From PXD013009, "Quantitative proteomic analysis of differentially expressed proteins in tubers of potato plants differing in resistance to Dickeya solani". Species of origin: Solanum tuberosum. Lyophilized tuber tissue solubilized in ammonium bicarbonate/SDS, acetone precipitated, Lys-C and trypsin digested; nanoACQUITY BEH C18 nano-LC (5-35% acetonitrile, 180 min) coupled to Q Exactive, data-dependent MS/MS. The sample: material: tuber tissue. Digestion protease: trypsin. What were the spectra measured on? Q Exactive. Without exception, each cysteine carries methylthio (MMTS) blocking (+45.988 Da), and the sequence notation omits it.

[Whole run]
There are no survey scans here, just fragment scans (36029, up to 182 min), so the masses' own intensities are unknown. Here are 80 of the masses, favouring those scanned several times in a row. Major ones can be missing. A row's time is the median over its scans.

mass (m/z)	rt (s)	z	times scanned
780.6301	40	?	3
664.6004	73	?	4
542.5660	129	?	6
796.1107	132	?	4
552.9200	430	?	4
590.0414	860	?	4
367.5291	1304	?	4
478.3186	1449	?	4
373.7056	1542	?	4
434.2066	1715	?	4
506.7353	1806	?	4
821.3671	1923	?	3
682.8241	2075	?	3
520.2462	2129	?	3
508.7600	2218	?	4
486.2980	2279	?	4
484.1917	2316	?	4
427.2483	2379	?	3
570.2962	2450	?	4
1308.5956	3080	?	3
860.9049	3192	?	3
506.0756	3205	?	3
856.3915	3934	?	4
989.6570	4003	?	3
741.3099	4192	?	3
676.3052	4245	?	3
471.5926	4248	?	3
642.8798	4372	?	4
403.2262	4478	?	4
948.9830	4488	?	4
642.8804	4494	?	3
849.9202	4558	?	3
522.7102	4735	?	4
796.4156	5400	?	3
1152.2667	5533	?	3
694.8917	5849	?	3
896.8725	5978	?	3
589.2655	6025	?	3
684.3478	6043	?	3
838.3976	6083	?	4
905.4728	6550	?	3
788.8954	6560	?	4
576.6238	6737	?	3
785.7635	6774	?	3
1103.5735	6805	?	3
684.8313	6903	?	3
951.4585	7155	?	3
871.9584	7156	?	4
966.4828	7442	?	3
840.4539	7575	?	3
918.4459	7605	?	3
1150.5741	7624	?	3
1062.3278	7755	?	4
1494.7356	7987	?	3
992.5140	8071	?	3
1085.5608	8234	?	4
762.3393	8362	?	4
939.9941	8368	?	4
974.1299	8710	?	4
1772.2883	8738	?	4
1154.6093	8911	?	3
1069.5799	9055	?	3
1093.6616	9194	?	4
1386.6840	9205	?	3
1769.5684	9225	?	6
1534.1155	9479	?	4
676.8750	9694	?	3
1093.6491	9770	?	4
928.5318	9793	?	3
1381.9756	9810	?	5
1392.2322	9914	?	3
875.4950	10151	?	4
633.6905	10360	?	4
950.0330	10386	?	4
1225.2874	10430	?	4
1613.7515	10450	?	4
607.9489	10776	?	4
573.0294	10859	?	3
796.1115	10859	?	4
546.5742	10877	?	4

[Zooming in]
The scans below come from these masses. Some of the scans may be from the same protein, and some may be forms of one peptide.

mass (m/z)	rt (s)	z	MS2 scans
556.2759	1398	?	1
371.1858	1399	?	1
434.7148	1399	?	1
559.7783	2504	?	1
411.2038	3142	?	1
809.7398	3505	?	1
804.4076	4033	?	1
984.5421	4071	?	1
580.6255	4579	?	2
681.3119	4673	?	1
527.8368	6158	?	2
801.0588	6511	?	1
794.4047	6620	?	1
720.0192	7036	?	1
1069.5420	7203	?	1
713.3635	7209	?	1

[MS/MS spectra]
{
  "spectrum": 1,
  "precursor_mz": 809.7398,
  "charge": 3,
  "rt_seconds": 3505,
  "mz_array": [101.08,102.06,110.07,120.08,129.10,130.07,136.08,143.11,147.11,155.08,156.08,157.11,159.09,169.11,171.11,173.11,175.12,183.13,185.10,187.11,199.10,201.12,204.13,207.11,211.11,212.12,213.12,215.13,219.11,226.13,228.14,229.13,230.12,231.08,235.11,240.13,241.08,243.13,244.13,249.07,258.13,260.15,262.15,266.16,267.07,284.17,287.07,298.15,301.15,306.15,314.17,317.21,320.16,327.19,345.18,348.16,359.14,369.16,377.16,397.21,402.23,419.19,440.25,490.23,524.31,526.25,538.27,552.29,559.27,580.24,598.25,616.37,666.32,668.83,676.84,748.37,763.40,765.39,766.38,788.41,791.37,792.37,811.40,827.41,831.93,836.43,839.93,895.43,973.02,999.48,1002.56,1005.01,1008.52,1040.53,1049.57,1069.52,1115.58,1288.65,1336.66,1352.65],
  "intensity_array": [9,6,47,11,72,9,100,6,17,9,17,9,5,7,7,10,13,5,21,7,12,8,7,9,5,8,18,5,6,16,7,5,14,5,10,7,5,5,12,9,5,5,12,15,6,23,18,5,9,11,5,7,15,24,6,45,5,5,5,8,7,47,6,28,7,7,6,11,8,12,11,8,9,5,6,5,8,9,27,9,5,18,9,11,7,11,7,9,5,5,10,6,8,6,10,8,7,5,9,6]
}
Proposed peptide: (ac)-AAYAAM(ox)KPTKPGLEEPAEMVHK
Confidence in the match: 0.65
Other candidates: (ac)-AAYAAMKPTKPGLEEPAEM(ox)VHK 0.20
The peaks do not settle the modification site.
What each peak is (first sequence): immonium Y 136.08 | y1-H2O 129.10 | immonium H 110.07 | b4 419.19 | b3 348.16 | b5 490.23 | y2 284.17 | y1 147.11 | a3 320.16 | internal-AYA 306.15 | p-CH4SO+++ 788.41 | y12 1336.66 | y9-H2O++ 526.25 | y15++ 831.93 | y19++ 1040.53 | y18++ 1005.01 | y18-CH4SO++ 973.02 | y12++ 668.83

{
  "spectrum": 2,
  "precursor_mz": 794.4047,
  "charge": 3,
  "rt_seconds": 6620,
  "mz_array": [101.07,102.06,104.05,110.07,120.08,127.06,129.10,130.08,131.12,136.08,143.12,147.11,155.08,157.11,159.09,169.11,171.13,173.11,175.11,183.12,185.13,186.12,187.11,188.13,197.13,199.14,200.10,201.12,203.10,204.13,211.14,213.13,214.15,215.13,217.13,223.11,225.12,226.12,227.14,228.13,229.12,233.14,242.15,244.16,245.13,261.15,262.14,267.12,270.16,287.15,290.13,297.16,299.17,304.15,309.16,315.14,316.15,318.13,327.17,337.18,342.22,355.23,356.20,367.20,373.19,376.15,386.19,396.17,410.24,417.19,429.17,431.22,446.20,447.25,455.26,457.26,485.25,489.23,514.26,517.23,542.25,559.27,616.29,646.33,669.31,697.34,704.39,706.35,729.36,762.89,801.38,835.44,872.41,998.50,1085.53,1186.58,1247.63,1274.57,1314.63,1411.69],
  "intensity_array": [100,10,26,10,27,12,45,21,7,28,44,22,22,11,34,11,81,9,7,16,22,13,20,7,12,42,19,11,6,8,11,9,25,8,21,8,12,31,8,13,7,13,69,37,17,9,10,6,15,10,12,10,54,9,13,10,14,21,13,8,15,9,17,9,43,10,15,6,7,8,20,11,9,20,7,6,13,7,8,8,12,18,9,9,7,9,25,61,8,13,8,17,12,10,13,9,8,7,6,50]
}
Proposed peptide: VAQWMLQIPGATSYMGSIGKDK
Confidence in the match: 0.99
What each peak is: y14++ 706.35 | b3 299.17 | y14 1411.69 | a2 143.12 | internal-MLQ 373.19 | immonium W 159.09 | immonium Y 136.08 | immonium M 104.05 | y7 704.39 | y1 147.11 | y4 447.25 | y3-NH3++ 187.11 | y8 835.44 | b4 485.25 | y10 1085.53 | y15++ 762.89 | y2 262.14 | y9 998.50 | b5 616.29 | y14-H2O++ 697.34 | y11 1186.58 | internal-AQWM 517.23 | b6 729.36 | a4 457.26 | y13 1314.63

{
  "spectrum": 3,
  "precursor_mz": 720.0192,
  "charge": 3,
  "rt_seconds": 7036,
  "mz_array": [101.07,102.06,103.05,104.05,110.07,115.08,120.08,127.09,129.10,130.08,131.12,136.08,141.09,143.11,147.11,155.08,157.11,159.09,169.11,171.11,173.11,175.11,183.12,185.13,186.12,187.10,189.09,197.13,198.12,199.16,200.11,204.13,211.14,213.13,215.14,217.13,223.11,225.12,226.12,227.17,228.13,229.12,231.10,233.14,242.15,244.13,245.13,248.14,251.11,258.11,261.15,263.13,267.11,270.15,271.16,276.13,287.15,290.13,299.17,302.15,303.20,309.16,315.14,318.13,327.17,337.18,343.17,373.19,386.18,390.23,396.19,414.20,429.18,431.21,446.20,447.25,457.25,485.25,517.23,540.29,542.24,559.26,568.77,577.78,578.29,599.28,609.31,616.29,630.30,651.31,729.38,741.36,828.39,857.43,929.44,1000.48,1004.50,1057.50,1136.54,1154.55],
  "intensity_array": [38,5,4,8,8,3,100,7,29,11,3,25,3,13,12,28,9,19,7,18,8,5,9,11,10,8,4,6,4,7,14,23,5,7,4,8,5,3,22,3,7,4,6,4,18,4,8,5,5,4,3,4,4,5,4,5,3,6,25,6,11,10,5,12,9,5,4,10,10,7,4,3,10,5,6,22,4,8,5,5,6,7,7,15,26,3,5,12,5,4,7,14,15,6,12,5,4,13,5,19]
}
Proposed peptide: VAQWMLQFPGATSYMGSVGK
Confidence in the match: 0.99
What each peak is: immonium F 120.08 | internal-PG 155.08 | y6 578.29 | b3 299.17 | immonium Y 136.08 | y2 204.13 | y5 447.25 | internal-PGA 226.12 | y12 1154.55 | immonium W 159.09 | internal-LQ 242.15 | y8 828.39 | y12++ 577.78 | y7 741.36 | y11 1057.50 | y9 929.44 | b5 616.29 | y3 303.20 | internal-AQW 386.18 | internal-MLQ 373.19 | internal-PGAT 327.17 | internal-ML 245.13 | immonium M 104.05 | b4 485.25 | y12-H2O++ 568.77 | b6 729.38 | internal-PG-CO 127.09 | y4 390.23 | b7 857.43 | internal-FPG 302.15 | internal-WML 431.21 | y12-H2O 1136.54 | y10 1000.48 | b8 1004.50 | y13++ 651.31 | internal-TS 189.09 | a4 457.25 | internal-PGATS 414.20

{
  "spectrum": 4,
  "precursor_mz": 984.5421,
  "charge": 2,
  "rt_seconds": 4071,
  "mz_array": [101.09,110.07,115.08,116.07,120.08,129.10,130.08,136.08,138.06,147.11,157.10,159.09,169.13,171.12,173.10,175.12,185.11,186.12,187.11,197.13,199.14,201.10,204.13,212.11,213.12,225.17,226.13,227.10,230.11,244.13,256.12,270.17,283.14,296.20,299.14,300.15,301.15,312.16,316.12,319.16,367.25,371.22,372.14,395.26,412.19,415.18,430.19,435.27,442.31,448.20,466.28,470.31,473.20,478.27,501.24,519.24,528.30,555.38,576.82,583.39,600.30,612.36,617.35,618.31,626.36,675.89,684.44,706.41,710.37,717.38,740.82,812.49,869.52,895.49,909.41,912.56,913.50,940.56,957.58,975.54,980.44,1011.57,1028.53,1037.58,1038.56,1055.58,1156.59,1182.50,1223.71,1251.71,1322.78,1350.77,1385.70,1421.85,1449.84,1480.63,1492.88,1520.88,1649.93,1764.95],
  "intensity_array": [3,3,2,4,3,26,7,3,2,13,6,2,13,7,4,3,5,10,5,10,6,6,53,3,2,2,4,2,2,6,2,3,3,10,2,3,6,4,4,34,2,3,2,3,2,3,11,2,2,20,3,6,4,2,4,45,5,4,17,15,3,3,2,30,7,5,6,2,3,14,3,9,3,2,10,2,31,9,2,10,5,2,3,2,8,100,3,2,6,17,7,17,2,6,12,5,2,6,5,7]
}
Proposed peptide: RITVITQGADPVVVAEDGK
Confidence in the match: 0.99
What each peak is: b10 1055.58 | y2 204.13 | y5 519.24 | y3 319.16 | y9 913.50 | y6 618.31 | y1-H2O 129.10 | y4 448.20 | b12 1251.71 | b11++ 576.82 | b13 1350.77 | b5 583.39 | y7 717.38 | y1 147.11 | b14 1449.84 | y4-H2O 430.19 | internal-PV 197.13 | internal-PVV 296.20 | p-H2O++ 975.54 | b9 940.56 | b10-NH3 1038.56 | b17 1764.95 | y1-NH3 130.08 | b12++ 626.36 | a13 1322.78 | b4 470.31 | a12 1223.71 | y3-H2O 301.15 | a14 1421.85 | b15 1520.88 | b6 684.44 | b13++ 675.89 | y2-NH3 187.11 | b10++ 528.30 | b16 1649.93 | internal-DPV 312.16 | internal-PVVV 395.26 | internal-VAED 415.18 | y12 1156.59 | y6-H2O 600.30 | b8 869.52 | y10 1028.53 | a9 912.56 | b12-H2O++ 617.35 | b10-H2O 1037.58 | a15 1492.88 | internal-TQ 230.11 | y9-H2O 895.49 | y14 1385.70

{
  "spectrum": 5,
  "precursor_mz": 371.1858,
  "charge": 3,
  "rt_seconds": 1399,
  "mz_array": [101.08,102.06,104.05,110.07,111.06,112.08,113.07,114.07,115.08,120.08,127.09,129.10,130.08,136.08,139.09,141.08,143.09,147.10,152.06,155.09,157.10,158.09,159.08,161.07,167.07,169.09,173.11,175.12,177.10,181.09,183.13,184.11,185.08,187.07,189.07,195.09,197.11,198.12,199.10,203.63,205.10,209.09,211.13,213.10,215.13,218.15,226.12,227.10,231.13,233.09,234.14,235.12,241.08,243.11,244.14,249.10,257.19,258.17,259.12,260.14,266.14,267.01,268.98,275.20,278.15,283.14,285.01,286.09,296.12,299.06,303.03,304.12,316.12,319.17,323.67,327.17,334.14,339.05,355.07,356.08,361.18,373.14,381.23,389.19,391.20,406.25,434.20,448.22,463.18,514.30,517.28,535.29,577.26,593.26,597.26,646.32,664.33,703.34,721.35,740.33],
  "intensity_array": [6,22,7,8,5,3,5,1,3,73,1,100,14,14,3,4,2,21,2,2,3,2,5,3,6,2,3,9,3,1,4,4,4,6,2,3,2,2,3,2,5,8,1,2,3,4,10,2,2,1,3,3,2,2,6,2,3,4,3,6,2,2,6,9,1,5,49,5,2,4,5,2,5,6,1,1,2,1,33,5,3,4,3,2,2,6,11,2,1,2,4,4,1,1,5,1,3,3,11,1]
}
Proposed peptide: DKFGEEMKK
Confidence in the match: 0.95
What each peak is: immonium F 120.08 | immonium E 102.06 | y6 721.35 | b2-H2O 226.12 | y2 275.20 | immonium M 104.05 | y3 406.25 | internal-GEE 316.12 | y4 535.29 | y4-H2O 517.28 | y6++ 361.18 | y6-H2O 703.34 | y5 664.33 | b2-NH3 227.10 | b4 448.22 | b3 391.20 | internal-FGE 334.14 | y3++ 203.63 | b5 577.26 | y5-H2O++ 323.67 | internal-FGEE 463.18 | y5-H2O 646.32

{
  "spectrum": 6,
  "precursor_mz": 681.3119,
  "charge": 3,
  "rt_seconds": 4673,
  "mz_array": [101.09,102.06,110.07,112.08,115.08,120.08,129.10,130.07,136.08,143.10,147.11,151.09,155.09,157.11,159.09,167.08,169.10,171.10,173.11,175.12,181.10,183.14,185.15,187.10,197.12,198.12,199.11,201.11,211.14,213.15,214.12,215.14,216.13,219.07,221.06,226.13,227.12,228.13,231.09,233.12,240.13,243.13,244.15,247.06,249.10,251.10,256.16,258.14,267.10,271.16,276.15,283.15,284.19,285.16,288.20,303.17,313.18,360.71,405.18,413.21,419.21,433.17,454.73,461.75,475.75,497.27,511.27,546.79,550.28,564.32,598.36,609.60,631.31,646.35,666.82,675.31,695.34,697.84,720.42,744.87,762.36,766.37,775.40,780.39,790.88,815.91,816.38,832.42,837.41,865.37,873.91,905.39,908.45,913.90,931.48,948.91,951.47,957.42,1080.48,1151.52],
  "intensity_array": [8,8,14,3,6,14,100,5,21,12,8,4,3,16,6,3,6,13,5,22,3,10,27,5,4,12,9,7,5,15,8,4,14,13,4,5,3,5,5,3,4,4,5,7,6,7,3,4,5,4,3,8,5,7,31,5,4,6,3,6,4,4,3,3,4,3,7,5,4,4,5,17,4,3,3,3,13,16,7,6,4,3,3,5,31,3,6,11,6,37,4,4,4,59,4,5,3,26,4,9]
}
Proposed peptide: KSPCGEGTNTWDRFELR
Confidence in the match: 0.99
What each peak is: y15++ 913.90 | y14++ 865.37 | y2 288.20 | y13++ 790.88 | y16++ 957.42 | y1 175.12 | y15+++ 609.60 | y11++ 697.84 | y1-H2O 157.11 | immonium F 120.08 | b2 216.13 | b2-H2O 198.12 | b2-NH3 199.11 | y5 720.42 | y7++ 511.27 | y5++ 360.71 | y16-NH3++ 948.91 | y15-NH3++ 905.39 | y12++ 762.36 | b3 313.18 | y4 564.32 | p-H2O+++ 675.31

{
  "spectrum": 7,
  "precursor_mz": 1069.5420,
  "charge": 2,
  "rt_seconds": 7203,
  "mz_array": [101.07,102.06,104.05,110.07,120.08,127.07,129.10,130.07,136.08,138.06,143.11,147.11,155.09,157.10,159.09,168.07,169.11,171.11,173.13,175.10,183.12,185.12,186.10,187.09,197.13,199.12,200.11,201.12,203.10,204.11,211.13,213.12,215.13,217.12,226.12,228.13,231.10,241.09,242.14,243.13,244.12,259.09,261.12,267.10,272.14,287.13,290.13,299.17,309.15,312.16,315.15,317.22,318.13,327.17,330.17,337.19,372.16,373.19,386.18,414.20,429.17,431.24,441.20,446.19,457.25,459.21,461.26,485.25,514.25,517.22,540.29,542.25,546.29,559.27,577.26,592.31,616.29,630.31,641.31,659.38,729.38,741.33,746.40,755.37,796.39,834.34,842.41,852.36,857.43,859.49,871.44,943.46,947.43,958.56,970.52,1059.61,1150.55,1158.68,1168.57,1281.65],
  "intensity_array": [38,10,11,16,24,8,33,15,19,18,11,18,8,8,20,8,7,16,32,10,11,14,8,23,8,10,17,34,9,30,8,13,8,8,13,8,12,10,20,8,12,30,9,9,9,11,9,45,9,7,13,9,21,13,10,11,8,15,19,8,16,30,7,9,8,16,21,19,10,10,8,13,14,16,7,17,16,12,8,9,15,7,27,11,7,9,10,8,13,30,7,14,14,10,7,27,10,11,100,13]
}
Compared with scan 2, this peptide measures about 243.12 Da lighter. The peaks in common include scan 2's b3, b4, b5, b6 and y1. Moved by the same mass: that scan's y8 to 592.31 (y6 here), y9 to 755.37 (y7 here), y10 to 842.41 (y8 here), y11 to 943.46 (y9 here), y14 to 1168.57 (y12 here).
Proposed peptide: VAQWMLQIPGATSYMGSIGK
Confidence in the match: 0.99
What each peak is: y12 1168.57 | b3 299.17 | immonium W 159.09 | immonium Y 136.08 | b4 485.25 | internal-AQW 386.18 | y1 147.11 | y6 592.31 | b5 616.29 | b2 171.11 | internal-QWML 559.27 | b6 729.38 | internal-MLQ 373.19 | y9 943.46 | internal-PGA 226.12 | b7 857.43 | internal-PGAT 327.17 | y13 1281.65 | immonium M 104.05 | y7 755.37 | y8 842.41 | y12-H2O 1150.55 | internal-AQWM 517.22 | internal-QWM 446.19 | y3 317.22 | internal-PGATS 414.20 | b8 970.52 | internal-PGATSY 577.26

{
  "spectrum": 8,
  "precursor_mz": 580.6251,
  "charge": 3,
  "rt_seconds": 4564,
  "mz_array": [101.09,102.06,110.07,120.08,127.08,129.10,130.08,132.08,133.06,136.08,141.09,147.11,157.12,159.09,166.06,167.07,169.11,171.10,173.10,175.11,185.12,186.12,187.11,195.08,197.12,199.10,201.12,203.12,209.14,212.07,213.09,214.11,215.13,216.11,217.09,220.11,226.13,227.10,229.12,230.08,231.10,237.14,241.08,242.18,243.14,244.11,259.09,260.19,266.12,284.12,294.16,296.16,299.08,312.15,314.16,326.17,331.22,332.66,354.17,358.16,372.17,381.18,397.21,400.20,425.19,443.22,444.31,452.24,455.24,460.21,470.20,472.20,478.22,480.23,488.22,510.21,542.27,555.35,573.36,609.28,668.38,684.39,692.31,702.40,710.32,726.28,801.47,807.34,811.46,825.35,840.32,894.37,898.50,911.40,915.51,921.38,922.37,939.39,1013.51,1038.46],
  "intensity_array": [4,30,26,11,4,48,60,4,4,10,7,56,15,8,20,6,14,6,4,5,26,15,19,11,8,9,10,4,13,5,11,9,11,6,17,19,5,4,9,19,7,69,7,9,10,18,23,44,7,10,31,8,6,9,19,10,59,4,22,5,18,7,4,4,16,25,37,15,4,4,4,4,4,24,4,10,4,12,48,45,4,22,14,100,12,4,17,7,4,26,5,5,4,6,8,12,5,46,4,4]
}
Proposed peptide: VHGWETDNVEEIALK
Confidence in the match: 0.99
What each peak is: y6 702.40 | b2 237.14 | y1 147.11 | y1-H2O 129.10 | y5 573.36 | b8 939.39 | b5 609.28 | b3 294.16 | immonium E 102.06 | immonium H 110.07 | b7 825.35 | internal-EEIA 443.22 | b4 480.23 | y6-H2O 684.39 | internal-EEI-H2O 354.17 | internal-EEI 372.17 | y7 801.47 | a4 452.24 | b6-H2O 692.31 | a2 209.14 | y5-H2O 555.35 | b8-H2O 921.38 | b6 710.32 | internal-VE 229.12 | immonium W 159.09 | y8 915.51 | internal-ET 231.10 | b7-H2O 807.34 | a8 911.40 | internal-VEE 358.16 | b8-NH3 922.37 | y9-NH3 1013.51 | b8++ 470.20 | internal-NVEE 472.20 | b9 1038.46

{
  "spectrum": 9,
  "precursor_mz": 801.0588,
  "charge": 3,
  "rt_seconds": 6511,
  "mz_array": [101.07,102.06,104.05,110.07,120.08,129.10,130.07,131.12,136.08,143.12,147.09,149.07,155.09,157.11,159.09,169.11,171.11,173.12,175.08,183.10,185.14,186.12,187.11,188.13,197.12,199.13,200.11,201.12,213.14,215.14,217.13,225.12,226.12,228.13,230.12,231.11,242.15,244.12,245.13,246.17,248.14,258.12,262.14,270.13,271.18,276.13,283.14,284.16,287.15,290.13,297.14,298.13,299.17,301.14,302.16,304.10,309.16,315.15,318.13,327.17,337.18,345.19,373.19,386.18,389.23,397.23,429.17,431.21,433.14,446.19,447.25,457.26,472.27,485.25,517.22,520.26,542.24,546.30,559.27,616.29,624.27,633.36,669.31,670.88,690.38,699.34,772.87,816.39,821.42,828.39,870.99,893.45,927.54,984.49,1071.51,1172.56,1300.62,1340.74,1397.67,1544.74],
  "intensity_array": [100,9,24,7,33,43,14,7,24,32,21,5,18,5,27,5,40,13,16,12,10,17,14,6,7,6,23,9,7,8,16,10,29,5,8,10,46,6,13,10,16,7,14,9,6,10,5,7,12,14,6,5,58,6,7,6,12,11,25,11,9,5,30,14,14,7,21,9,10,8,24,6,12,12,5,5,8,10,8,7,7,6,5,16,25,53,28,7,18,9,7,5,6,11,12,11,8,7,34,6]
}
Compared with scan 3, this peptide measures about 243.12 Da heavier. Recurring here: scan 3's b3, b4 and b5. Moved by the same mass: scan 3's y2 to 447.25 (y4 here), y4 to 633.36 (y6 here), y5 to 690.38 (y7 here), y6 to 821.42 (y8 here), y7 to 984.49 (y9 here).
Proposed peptide: VAQWMLQFPGATSYMGSVGKDK
Confidence in the match: 0.99
What each peak is: b3 299.17 | y14++ 699.34 | b2 171.11 | y14 1397.67 | immonium F 120.08 | a2 143.12 | internal-MLQ 373.19 | y15++ 772.87 | y7 690.38 | immonium M 104.05 | y4 447.25 | immonium Y 136.08 | y8 821.42 | y2 262.14 | internal-AQW 386.18 | b4 485.25 | y10 1071.51 | internal-PGAT 327.17 | y11 1172.56 | y9 984.49 | y16-NH3++ 828.39 | internal-WML 431.21 | y7-NH3++ 337.18 | internal-QWML 559.27 | y13 1300.62 | b5 616.29 | a4 457.26 | y6 633.36 | y15 1544.74 | a3 271.18 | internal-MLQF 520.26 | y17++ 893.45 | internal-AQWM 517.22

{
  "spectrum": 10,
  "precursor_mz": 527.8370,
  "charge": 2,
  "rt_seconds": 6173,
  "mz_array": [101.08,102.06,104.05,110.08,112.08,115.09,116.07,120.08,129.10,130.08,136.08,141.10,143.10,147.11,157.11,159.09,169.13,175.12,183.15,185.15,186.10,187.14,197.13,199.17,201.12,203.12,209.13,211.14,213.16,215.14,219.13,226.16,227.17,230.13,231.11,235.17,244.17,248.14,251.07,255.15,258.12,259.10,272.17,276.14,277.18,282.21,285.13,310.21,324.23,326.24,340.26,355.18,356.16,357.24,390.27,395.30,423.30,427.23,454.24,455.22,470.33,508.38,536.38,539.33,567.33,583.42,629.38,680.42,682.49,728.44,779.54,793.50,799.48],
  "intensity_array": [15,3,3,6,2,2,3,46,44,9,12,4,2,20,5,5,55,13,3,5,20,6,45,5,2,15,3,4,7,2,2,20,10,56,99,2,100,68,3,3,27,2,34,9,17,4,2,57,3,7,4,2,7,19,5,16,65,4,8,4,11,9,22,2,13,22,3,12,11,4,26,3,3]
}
Proposed peptide: QFPVILLPK
Confidence in the match: 0.99
What each peak is: y2 244.17 | a2 248.14 | internal-PVIL 423.30 | internal-PVI 310.21 | immonium F 120.08 | b2-H2O 258.12 | y7 779.54 | y5 583.42 | internal-PVILL 536.38 | y1 147.11 | y2-H2O 226.16 | b5-H2O 567.33 | b6-H2O 680.42 | y6 682.49 | y4 470.33 | b2 276.14 | b4-H2O 454.24 | b3-NH3 356.16 | internal-VIL 326.24 | y7++ 390.27 | b4-NH3 455.22 | internal-ILL 340.26 | b7-H2O 793.50 | internal-LLP 324.23 | b3-H2O 355.18

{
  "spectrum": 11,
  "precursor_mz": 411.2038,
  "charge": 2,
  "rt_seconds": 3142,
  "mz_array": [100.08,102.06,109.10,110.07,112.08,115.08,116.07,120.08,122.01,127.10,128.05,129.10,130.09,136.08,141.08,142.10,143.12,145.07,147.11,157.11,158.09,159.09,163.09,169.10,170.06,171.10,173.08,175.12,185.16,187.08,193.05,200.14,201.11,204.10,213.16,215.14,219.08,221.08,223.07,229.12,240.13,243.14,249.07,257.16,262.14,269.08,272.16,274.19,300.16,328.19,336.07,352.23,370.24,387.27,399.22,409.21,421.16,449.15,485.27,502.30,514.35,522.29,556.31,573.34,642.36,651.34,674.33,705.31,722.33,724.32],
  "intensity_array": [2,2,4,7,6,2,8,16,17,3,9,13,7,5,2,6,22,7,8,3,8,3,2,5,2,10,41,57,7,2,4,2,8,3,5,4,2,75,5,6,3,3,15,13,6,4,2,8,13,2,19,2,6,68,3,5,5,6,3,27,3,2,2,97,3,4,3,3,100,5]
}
Proposed peptide: VCADLVR
Confidence in the match: 0.99
What each peak is: y6 722.33 | y5 573.34 | a2 221.08 | y3 387.27 | y1 175.12 | y4 502.30 | internal-CAD 336.07 | b2 249.07 | internal-ADL 300.16 | y2-NH3 257.16 | y2 274.19 | y1-NH3 158.09 | internal-CADL 449.15 | internal-DL 229.12 | y3-NH3 370.24 | internal-LV 213.16 | y4-NH3 485.27 | y1-H2O 157.11 | internal-ADLV 399.22 | y6-NH3 705.31 | y5-NH3 556.31 | internal-DLV 328.19

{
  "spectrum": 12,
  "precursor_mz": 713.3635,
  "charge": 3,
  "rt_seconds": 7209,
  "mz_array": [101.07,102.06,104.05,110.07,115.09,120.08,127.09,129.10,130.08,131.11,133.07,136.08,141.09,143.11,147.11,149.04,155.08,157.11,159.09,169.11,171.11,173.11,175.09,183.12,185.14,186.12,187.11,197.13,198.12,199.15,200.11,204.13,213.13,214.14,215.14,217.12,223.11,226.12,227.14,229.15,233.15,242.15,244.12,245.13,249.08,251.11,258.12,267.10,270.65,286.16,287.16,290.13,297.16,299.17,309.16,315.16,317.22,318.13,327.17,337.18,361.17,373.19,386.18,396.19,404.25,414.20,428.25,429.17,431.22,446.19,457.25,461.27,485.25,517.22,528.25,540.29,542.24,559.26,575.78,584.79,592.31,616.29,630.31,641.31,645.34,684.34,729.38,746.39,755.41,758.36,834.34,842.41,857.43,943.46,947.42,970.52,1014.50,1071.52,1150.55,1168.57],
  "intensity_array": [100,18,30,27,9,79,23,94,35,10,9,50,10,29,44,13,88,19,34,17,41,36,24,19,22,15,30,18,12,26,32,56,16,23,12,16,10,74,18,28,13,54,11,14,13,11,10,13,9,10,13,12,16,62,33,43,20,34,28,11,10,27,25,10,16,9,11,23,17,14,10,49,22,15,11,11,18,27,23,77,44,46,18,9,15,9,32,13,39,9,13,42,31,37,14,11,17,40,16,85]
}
The same neutral mass as scan 7, in a different charge state and at about the same time. Shared peaks include scan 7's b6, b7, b8, y3, y6, y8, y9 and y12.
Proposed peptide: VAQWMLQIPGATSYMGSIGK
Confidence in the match: 0.99
What each peak is: y12 1168.57 | y12++ 584.79 | internal-PGA 226.12 | b3 299.17 | y2 204.13 | immonium Y 136.08 | y5 461.27 | b5 616.29 | y6 592.31 | internal-GSIG 315.16 | y8 842.41 | y11 1071.52 | y9 943.46 | immonium W 159.09 | b6 729.38 | b7 857.43 | y2-NH3 187.11 | immonium M 104.05 | internal-MLQ 373.19 | internal-AQW 386.18 | y12-H2O++ 575.78 | b4 485.25 | y3 317.22 | y10 1014.50 | y12-H2O 1150.55 | y4 404.25 | internal-AQWM 517.22 | internal-QWM 446.19 | b8 970.52 | a4 457.25 | internal-PGATS 414.20

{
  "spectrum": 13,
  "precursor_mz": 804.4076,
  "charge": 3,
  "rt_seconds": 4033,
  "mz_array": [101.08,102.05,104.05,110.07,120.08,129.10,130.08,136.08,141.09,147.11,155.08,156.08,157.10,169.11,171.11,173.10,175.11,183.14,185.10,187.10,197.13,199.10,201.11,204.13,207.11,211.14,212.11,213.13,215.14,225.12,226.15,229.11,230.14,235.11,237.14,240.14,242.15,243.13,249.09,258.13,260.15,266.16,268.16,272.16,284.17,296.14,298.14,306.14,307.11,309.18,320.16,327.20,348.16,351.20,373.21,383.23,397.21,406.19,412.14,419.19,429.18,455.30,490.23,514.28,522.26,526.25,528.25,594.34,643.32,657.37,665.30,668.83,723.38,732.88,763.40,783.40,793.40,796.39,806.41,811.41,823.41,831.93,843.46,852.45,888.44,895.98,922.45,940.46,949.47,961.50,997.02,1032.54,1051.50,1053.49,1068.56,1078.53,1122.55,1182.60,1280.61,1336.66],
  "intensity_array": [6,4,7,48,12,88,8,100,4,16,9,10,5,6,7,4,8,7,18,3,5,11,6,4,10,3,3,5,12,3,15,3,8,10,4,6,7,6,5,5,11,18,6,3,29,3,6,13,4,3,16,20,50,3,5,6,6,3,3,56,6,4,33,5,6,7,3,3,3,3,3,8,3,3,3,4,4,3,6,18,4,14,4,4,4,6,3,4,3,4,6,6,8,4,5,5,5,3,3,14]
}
Proposed peptide: (ac)-AAYAAMKPTKPGLEEPAEMVHK
Confidence in the match: 0.99
What each peak is: immonium Y 136.08 | y1-H2O 129.10 | b4 419.19 | b3 348.16 | immonium H 110.07 | b5 490.23 | y2 284.17 | internal-KPT 327.20 | y7 811.41 | y2-H2O 266.16 | a3 320.16 | y1 147.11 | y15++ 831.93 | y12 1336.66 | internal-AYA 306.14 | internal-LE-CO 215.14 | internal-AY 235.11 | internal-AY-CO 207.11 | y9-H2O 1051.50 | y12++ 668.83 | internal-GL 171.11 | y9-H2O++ 526.25 | immonium M 104.05 | y16++ 895.98 | y19++ 1032.54 | internal-PGL 268.16 | internal-PAEM 429.18 | internal-PGLE 397.21 | y18++ 997.02 | internal-LE 243.13 | y4 514.28 | immonium E 102.05 | y8 940.46 | internal-KPTK 455.30 | y17++ 961.50 | y14++ 783.40 | internal-VH 237.14 | y15-NH3++ 823.41 | y7-H2O 793.40 | internal-PAEMV 528.25 | b18++ 949.47 | y13++ 732.88 | internal-PAEMVH 665.30 | y8-H2O 922.45 | y5 643.32

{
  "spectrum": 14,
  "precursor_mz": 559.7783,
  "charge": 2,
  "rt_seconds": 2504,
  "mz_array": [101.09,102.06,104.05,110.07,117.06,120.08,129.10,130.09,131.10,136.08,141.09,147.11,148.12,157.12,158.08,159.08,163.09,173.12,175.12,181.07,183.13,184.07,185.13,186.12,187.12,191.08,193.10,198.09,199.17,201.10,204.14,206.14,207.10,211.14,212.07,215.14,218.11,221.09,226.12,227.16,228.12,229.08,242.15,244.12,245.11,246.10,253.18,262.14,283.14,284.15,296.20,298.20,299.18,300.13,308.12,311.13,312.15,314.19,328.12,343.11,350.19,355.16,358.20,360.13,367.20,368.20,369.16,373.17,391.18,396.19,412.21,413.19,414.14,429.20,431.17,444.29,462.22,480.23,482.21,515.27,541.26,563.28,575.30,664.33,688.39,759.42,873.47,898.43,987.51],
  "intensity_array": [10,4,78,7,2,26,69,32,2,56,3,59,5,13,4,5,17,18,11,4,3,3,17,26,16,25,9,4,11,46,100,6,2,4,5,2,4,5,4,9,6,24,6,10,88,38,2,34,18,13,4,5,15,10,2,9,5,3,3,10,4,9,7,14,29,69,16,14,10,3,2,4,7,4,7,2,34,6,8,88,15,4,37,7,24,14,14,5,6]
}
Proposed peptide: MNNAILAEDK
Confidence in the match: 0.99
What each peak is: y2-NH3 245.11 | immonium M 104.05 | y1-H2O 129.10 | y5 575.30 | y2 262.14 | y4 462.22 | y1-NH3 130.09 | y6 688.39 | y8 873.47 | b3 360.13 | y3-H2O 373.17 | y7 759.42 | b3-NH3 343.11 | internal-NNA 300.13 | y3 391.18 | b4-NH3 414.14 | b4 431.17 | y9 987.51 | internal-LAED 429.20

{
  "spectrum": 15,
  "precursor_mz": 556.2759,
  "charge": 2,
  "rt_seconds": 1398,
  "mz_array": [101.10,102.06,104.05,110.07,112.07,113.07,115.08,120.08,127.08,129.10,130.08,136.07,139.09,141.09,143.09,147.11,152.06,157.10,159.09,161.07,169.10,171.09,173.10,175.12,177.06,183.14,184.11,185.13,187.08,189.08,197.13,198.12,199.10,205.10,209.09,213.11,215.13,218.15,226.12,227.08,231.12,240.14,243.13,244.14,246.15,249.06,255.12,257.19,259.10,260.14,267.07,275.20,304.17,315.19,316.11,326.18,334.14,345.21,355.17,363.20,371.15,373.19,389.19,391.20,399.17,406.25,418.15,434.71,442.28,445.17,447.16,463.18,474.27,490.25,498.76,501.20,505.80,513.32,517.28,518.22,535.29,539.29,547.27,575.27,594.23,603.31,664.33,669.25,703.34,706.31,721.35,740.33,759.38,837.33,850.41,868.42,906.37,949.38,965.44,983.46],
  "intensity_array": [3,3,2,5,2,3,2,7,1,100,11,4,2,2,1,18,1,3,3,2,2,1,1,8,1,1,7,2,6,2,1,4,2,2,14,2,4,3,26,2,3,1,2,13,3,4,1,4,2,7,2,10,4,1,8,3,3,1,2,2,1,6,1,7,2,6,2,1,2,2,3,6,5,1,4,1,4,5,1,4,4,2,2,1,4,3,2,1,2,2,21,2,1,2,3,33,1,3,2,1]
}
The same neutral mass as scan 5, in a different charge state and at about the same time. Shared peaks include that scan's b3, y2, y3, y4, y5 and y6.
Proposed peptide: DKFGEEMKK
Confidence in the match: 0.99
What each peak is: y1-H2O 129.10 | y7 868.42 | b2-H2O 226.12 | y6 721.35 | y1 147.11 | y2 275.20 | internal-GEE 316.11 | b3 391.20 | immonium F 120.08 | y3 406.25 | internal-FGEE 463.18 | b3-H2O 373.19 | y8++ 498.76 | y4 535.29 | y7-H2O 850.41 | b7 837.33 | p-H2O++ 547.27 | b8 965.44 | b6 706.31 | y5 664.33 | immonium M 104.05 | a3 363.20 | y6-H2O 703.34 | y7++ 434.71 | internal-EMK 389.19 | y8-NH3++ 490.25 | y4-H2O 517.28

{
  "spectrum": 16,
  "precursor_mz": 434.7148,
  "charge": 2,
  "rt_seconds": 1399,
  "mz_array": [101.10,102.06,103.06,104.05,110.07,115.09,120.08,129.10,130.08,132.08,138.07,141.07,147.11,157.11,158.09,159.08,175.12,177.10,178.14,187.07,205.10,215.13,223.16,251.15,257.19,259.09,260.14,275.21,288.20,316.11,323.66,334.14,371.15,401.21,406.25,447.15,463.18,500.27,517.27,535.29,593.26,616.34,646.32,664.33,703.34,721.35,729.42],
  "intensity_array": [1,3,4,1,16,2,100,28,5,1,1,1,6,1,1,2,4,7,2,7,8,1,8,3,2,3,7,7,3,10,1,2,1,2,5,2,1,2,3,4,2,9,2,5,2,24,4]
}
Relative to scan 5, the neutral mass is about 243.12 Da lighter. The peaks in common include that scan's y2, y3, y4, y5 and y6. Shifted by that mass: scan 5's b4 to 205.10 (b2 here), b5 to 334.14 (b3 here).
Proposed peptide: FGEEMKK
Confidence in the match: 0.99
What each peak is: immonium F 120.08 | y1-H2O 129.10 | y6 721.35 | internal-GEE 316.11 | b2 205.10 | y2 275.21 | internal-GE 187.07 | internal-MK 260.14 | a2 177.10 | y1 147.11 | y3 406.25 | y5 664.33 | y4 535.29 | y4-H2O 517.27 | internal-EE 259.09 | internal-GE-CO 159.08 | y6-H2O 703.34 | internal-GEEM 447.15 | y5-H2O 646.32 | b3 334.14 | y5-H2O++ 323.66 | b4 463.18 | immonium M 104.05

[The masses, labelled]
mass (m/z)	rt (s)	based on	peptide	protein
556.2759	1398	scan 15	DKFGEEMKK	Adenosine kinase (A0ABQ7TRE0)
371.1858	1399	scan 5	DKFGEEMKK	Adenosine kinase (A0ABQ7TRE0)
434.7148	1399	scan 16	FGEEMKK	Adenosine kinase (A0ABQ7TRE0)
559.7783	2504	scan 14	MNNAILAEDK	a variant or close relative of Adenosine kinase (A0ABQ7TRE0)
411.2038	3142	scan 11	VCADLVR	Small ribosomal subunit protein uS10 domain-containing protein (A0ABQ7WS61)
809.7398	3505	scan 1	(ac)-AAYAAM(ox)KPTKPGLEEPAEMVHK (site uncertain)	Small ribosomal subunit protein uS10 domain-containing protein (A0ABQ7WS61)
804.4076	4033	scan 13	(ac)-AAYAAMKPTKPGLEEPAEMVHK	Small ribosomal subunit protein uS10 domain-containing protein (A0ABQ7WS61)
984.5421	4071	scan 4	RITVITQGADPVVVAEDGK	Adenosine kinase (A0ABQ7TRE0)
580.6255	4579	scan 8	VHGWETDNVEEIALK	Adenosine kinase (A0ABQ7TRE0)
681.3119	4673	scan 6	KSPCGEGTNTWDRFELR	Small ribosomal subunit protein uS10 domain-containing protein (A0ABQ7WS61)
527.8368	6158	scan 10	QFPVILLPK	a variant or close relative of Adenosine kinase (A0ABQ7TRE0)
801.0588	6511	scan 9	VAQWMLQFPGATSYMGSVGKDK	Adenosine kinase (A0ABQ7TRE0)
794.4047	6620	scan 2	VAQWMLQIPGATSYMGSIGKDK	a variant or close relative of Adenosine kinase (A0ABQ7TRE0)
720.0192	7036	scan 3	VAQWMLQFPGATSYMGSVGK	Adenosine kinase (A0ABQ7TRE0)
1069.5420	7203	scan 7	VAQWMLQIPGATSYMGSIGK	a variant or close relative of Adenosine kinase (A0ABQ7TRE0)
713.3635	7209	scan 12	VAQWMLQIPGATSYMGSIGK	a variant or close relative of Adenosine kinase (A0ABQ7TRE0)

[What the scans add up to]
- Scans 1, 6, 11 and 13: 3 peptides of Small ribosomal subunit protein uS10 domain-containing protein (KY290_002432, A0ABQ7WS61). These scans cover residues 2-23, 39-45 and 71-87 of its 123 residues.
- Scans 2, 3, 4, 5, 7, 8, 9, 10, 12, 14, 15 and 16: 10 peptides of Adenosine kinase (KY290_035951, A0ABQ7TRE0) or of its close relatives.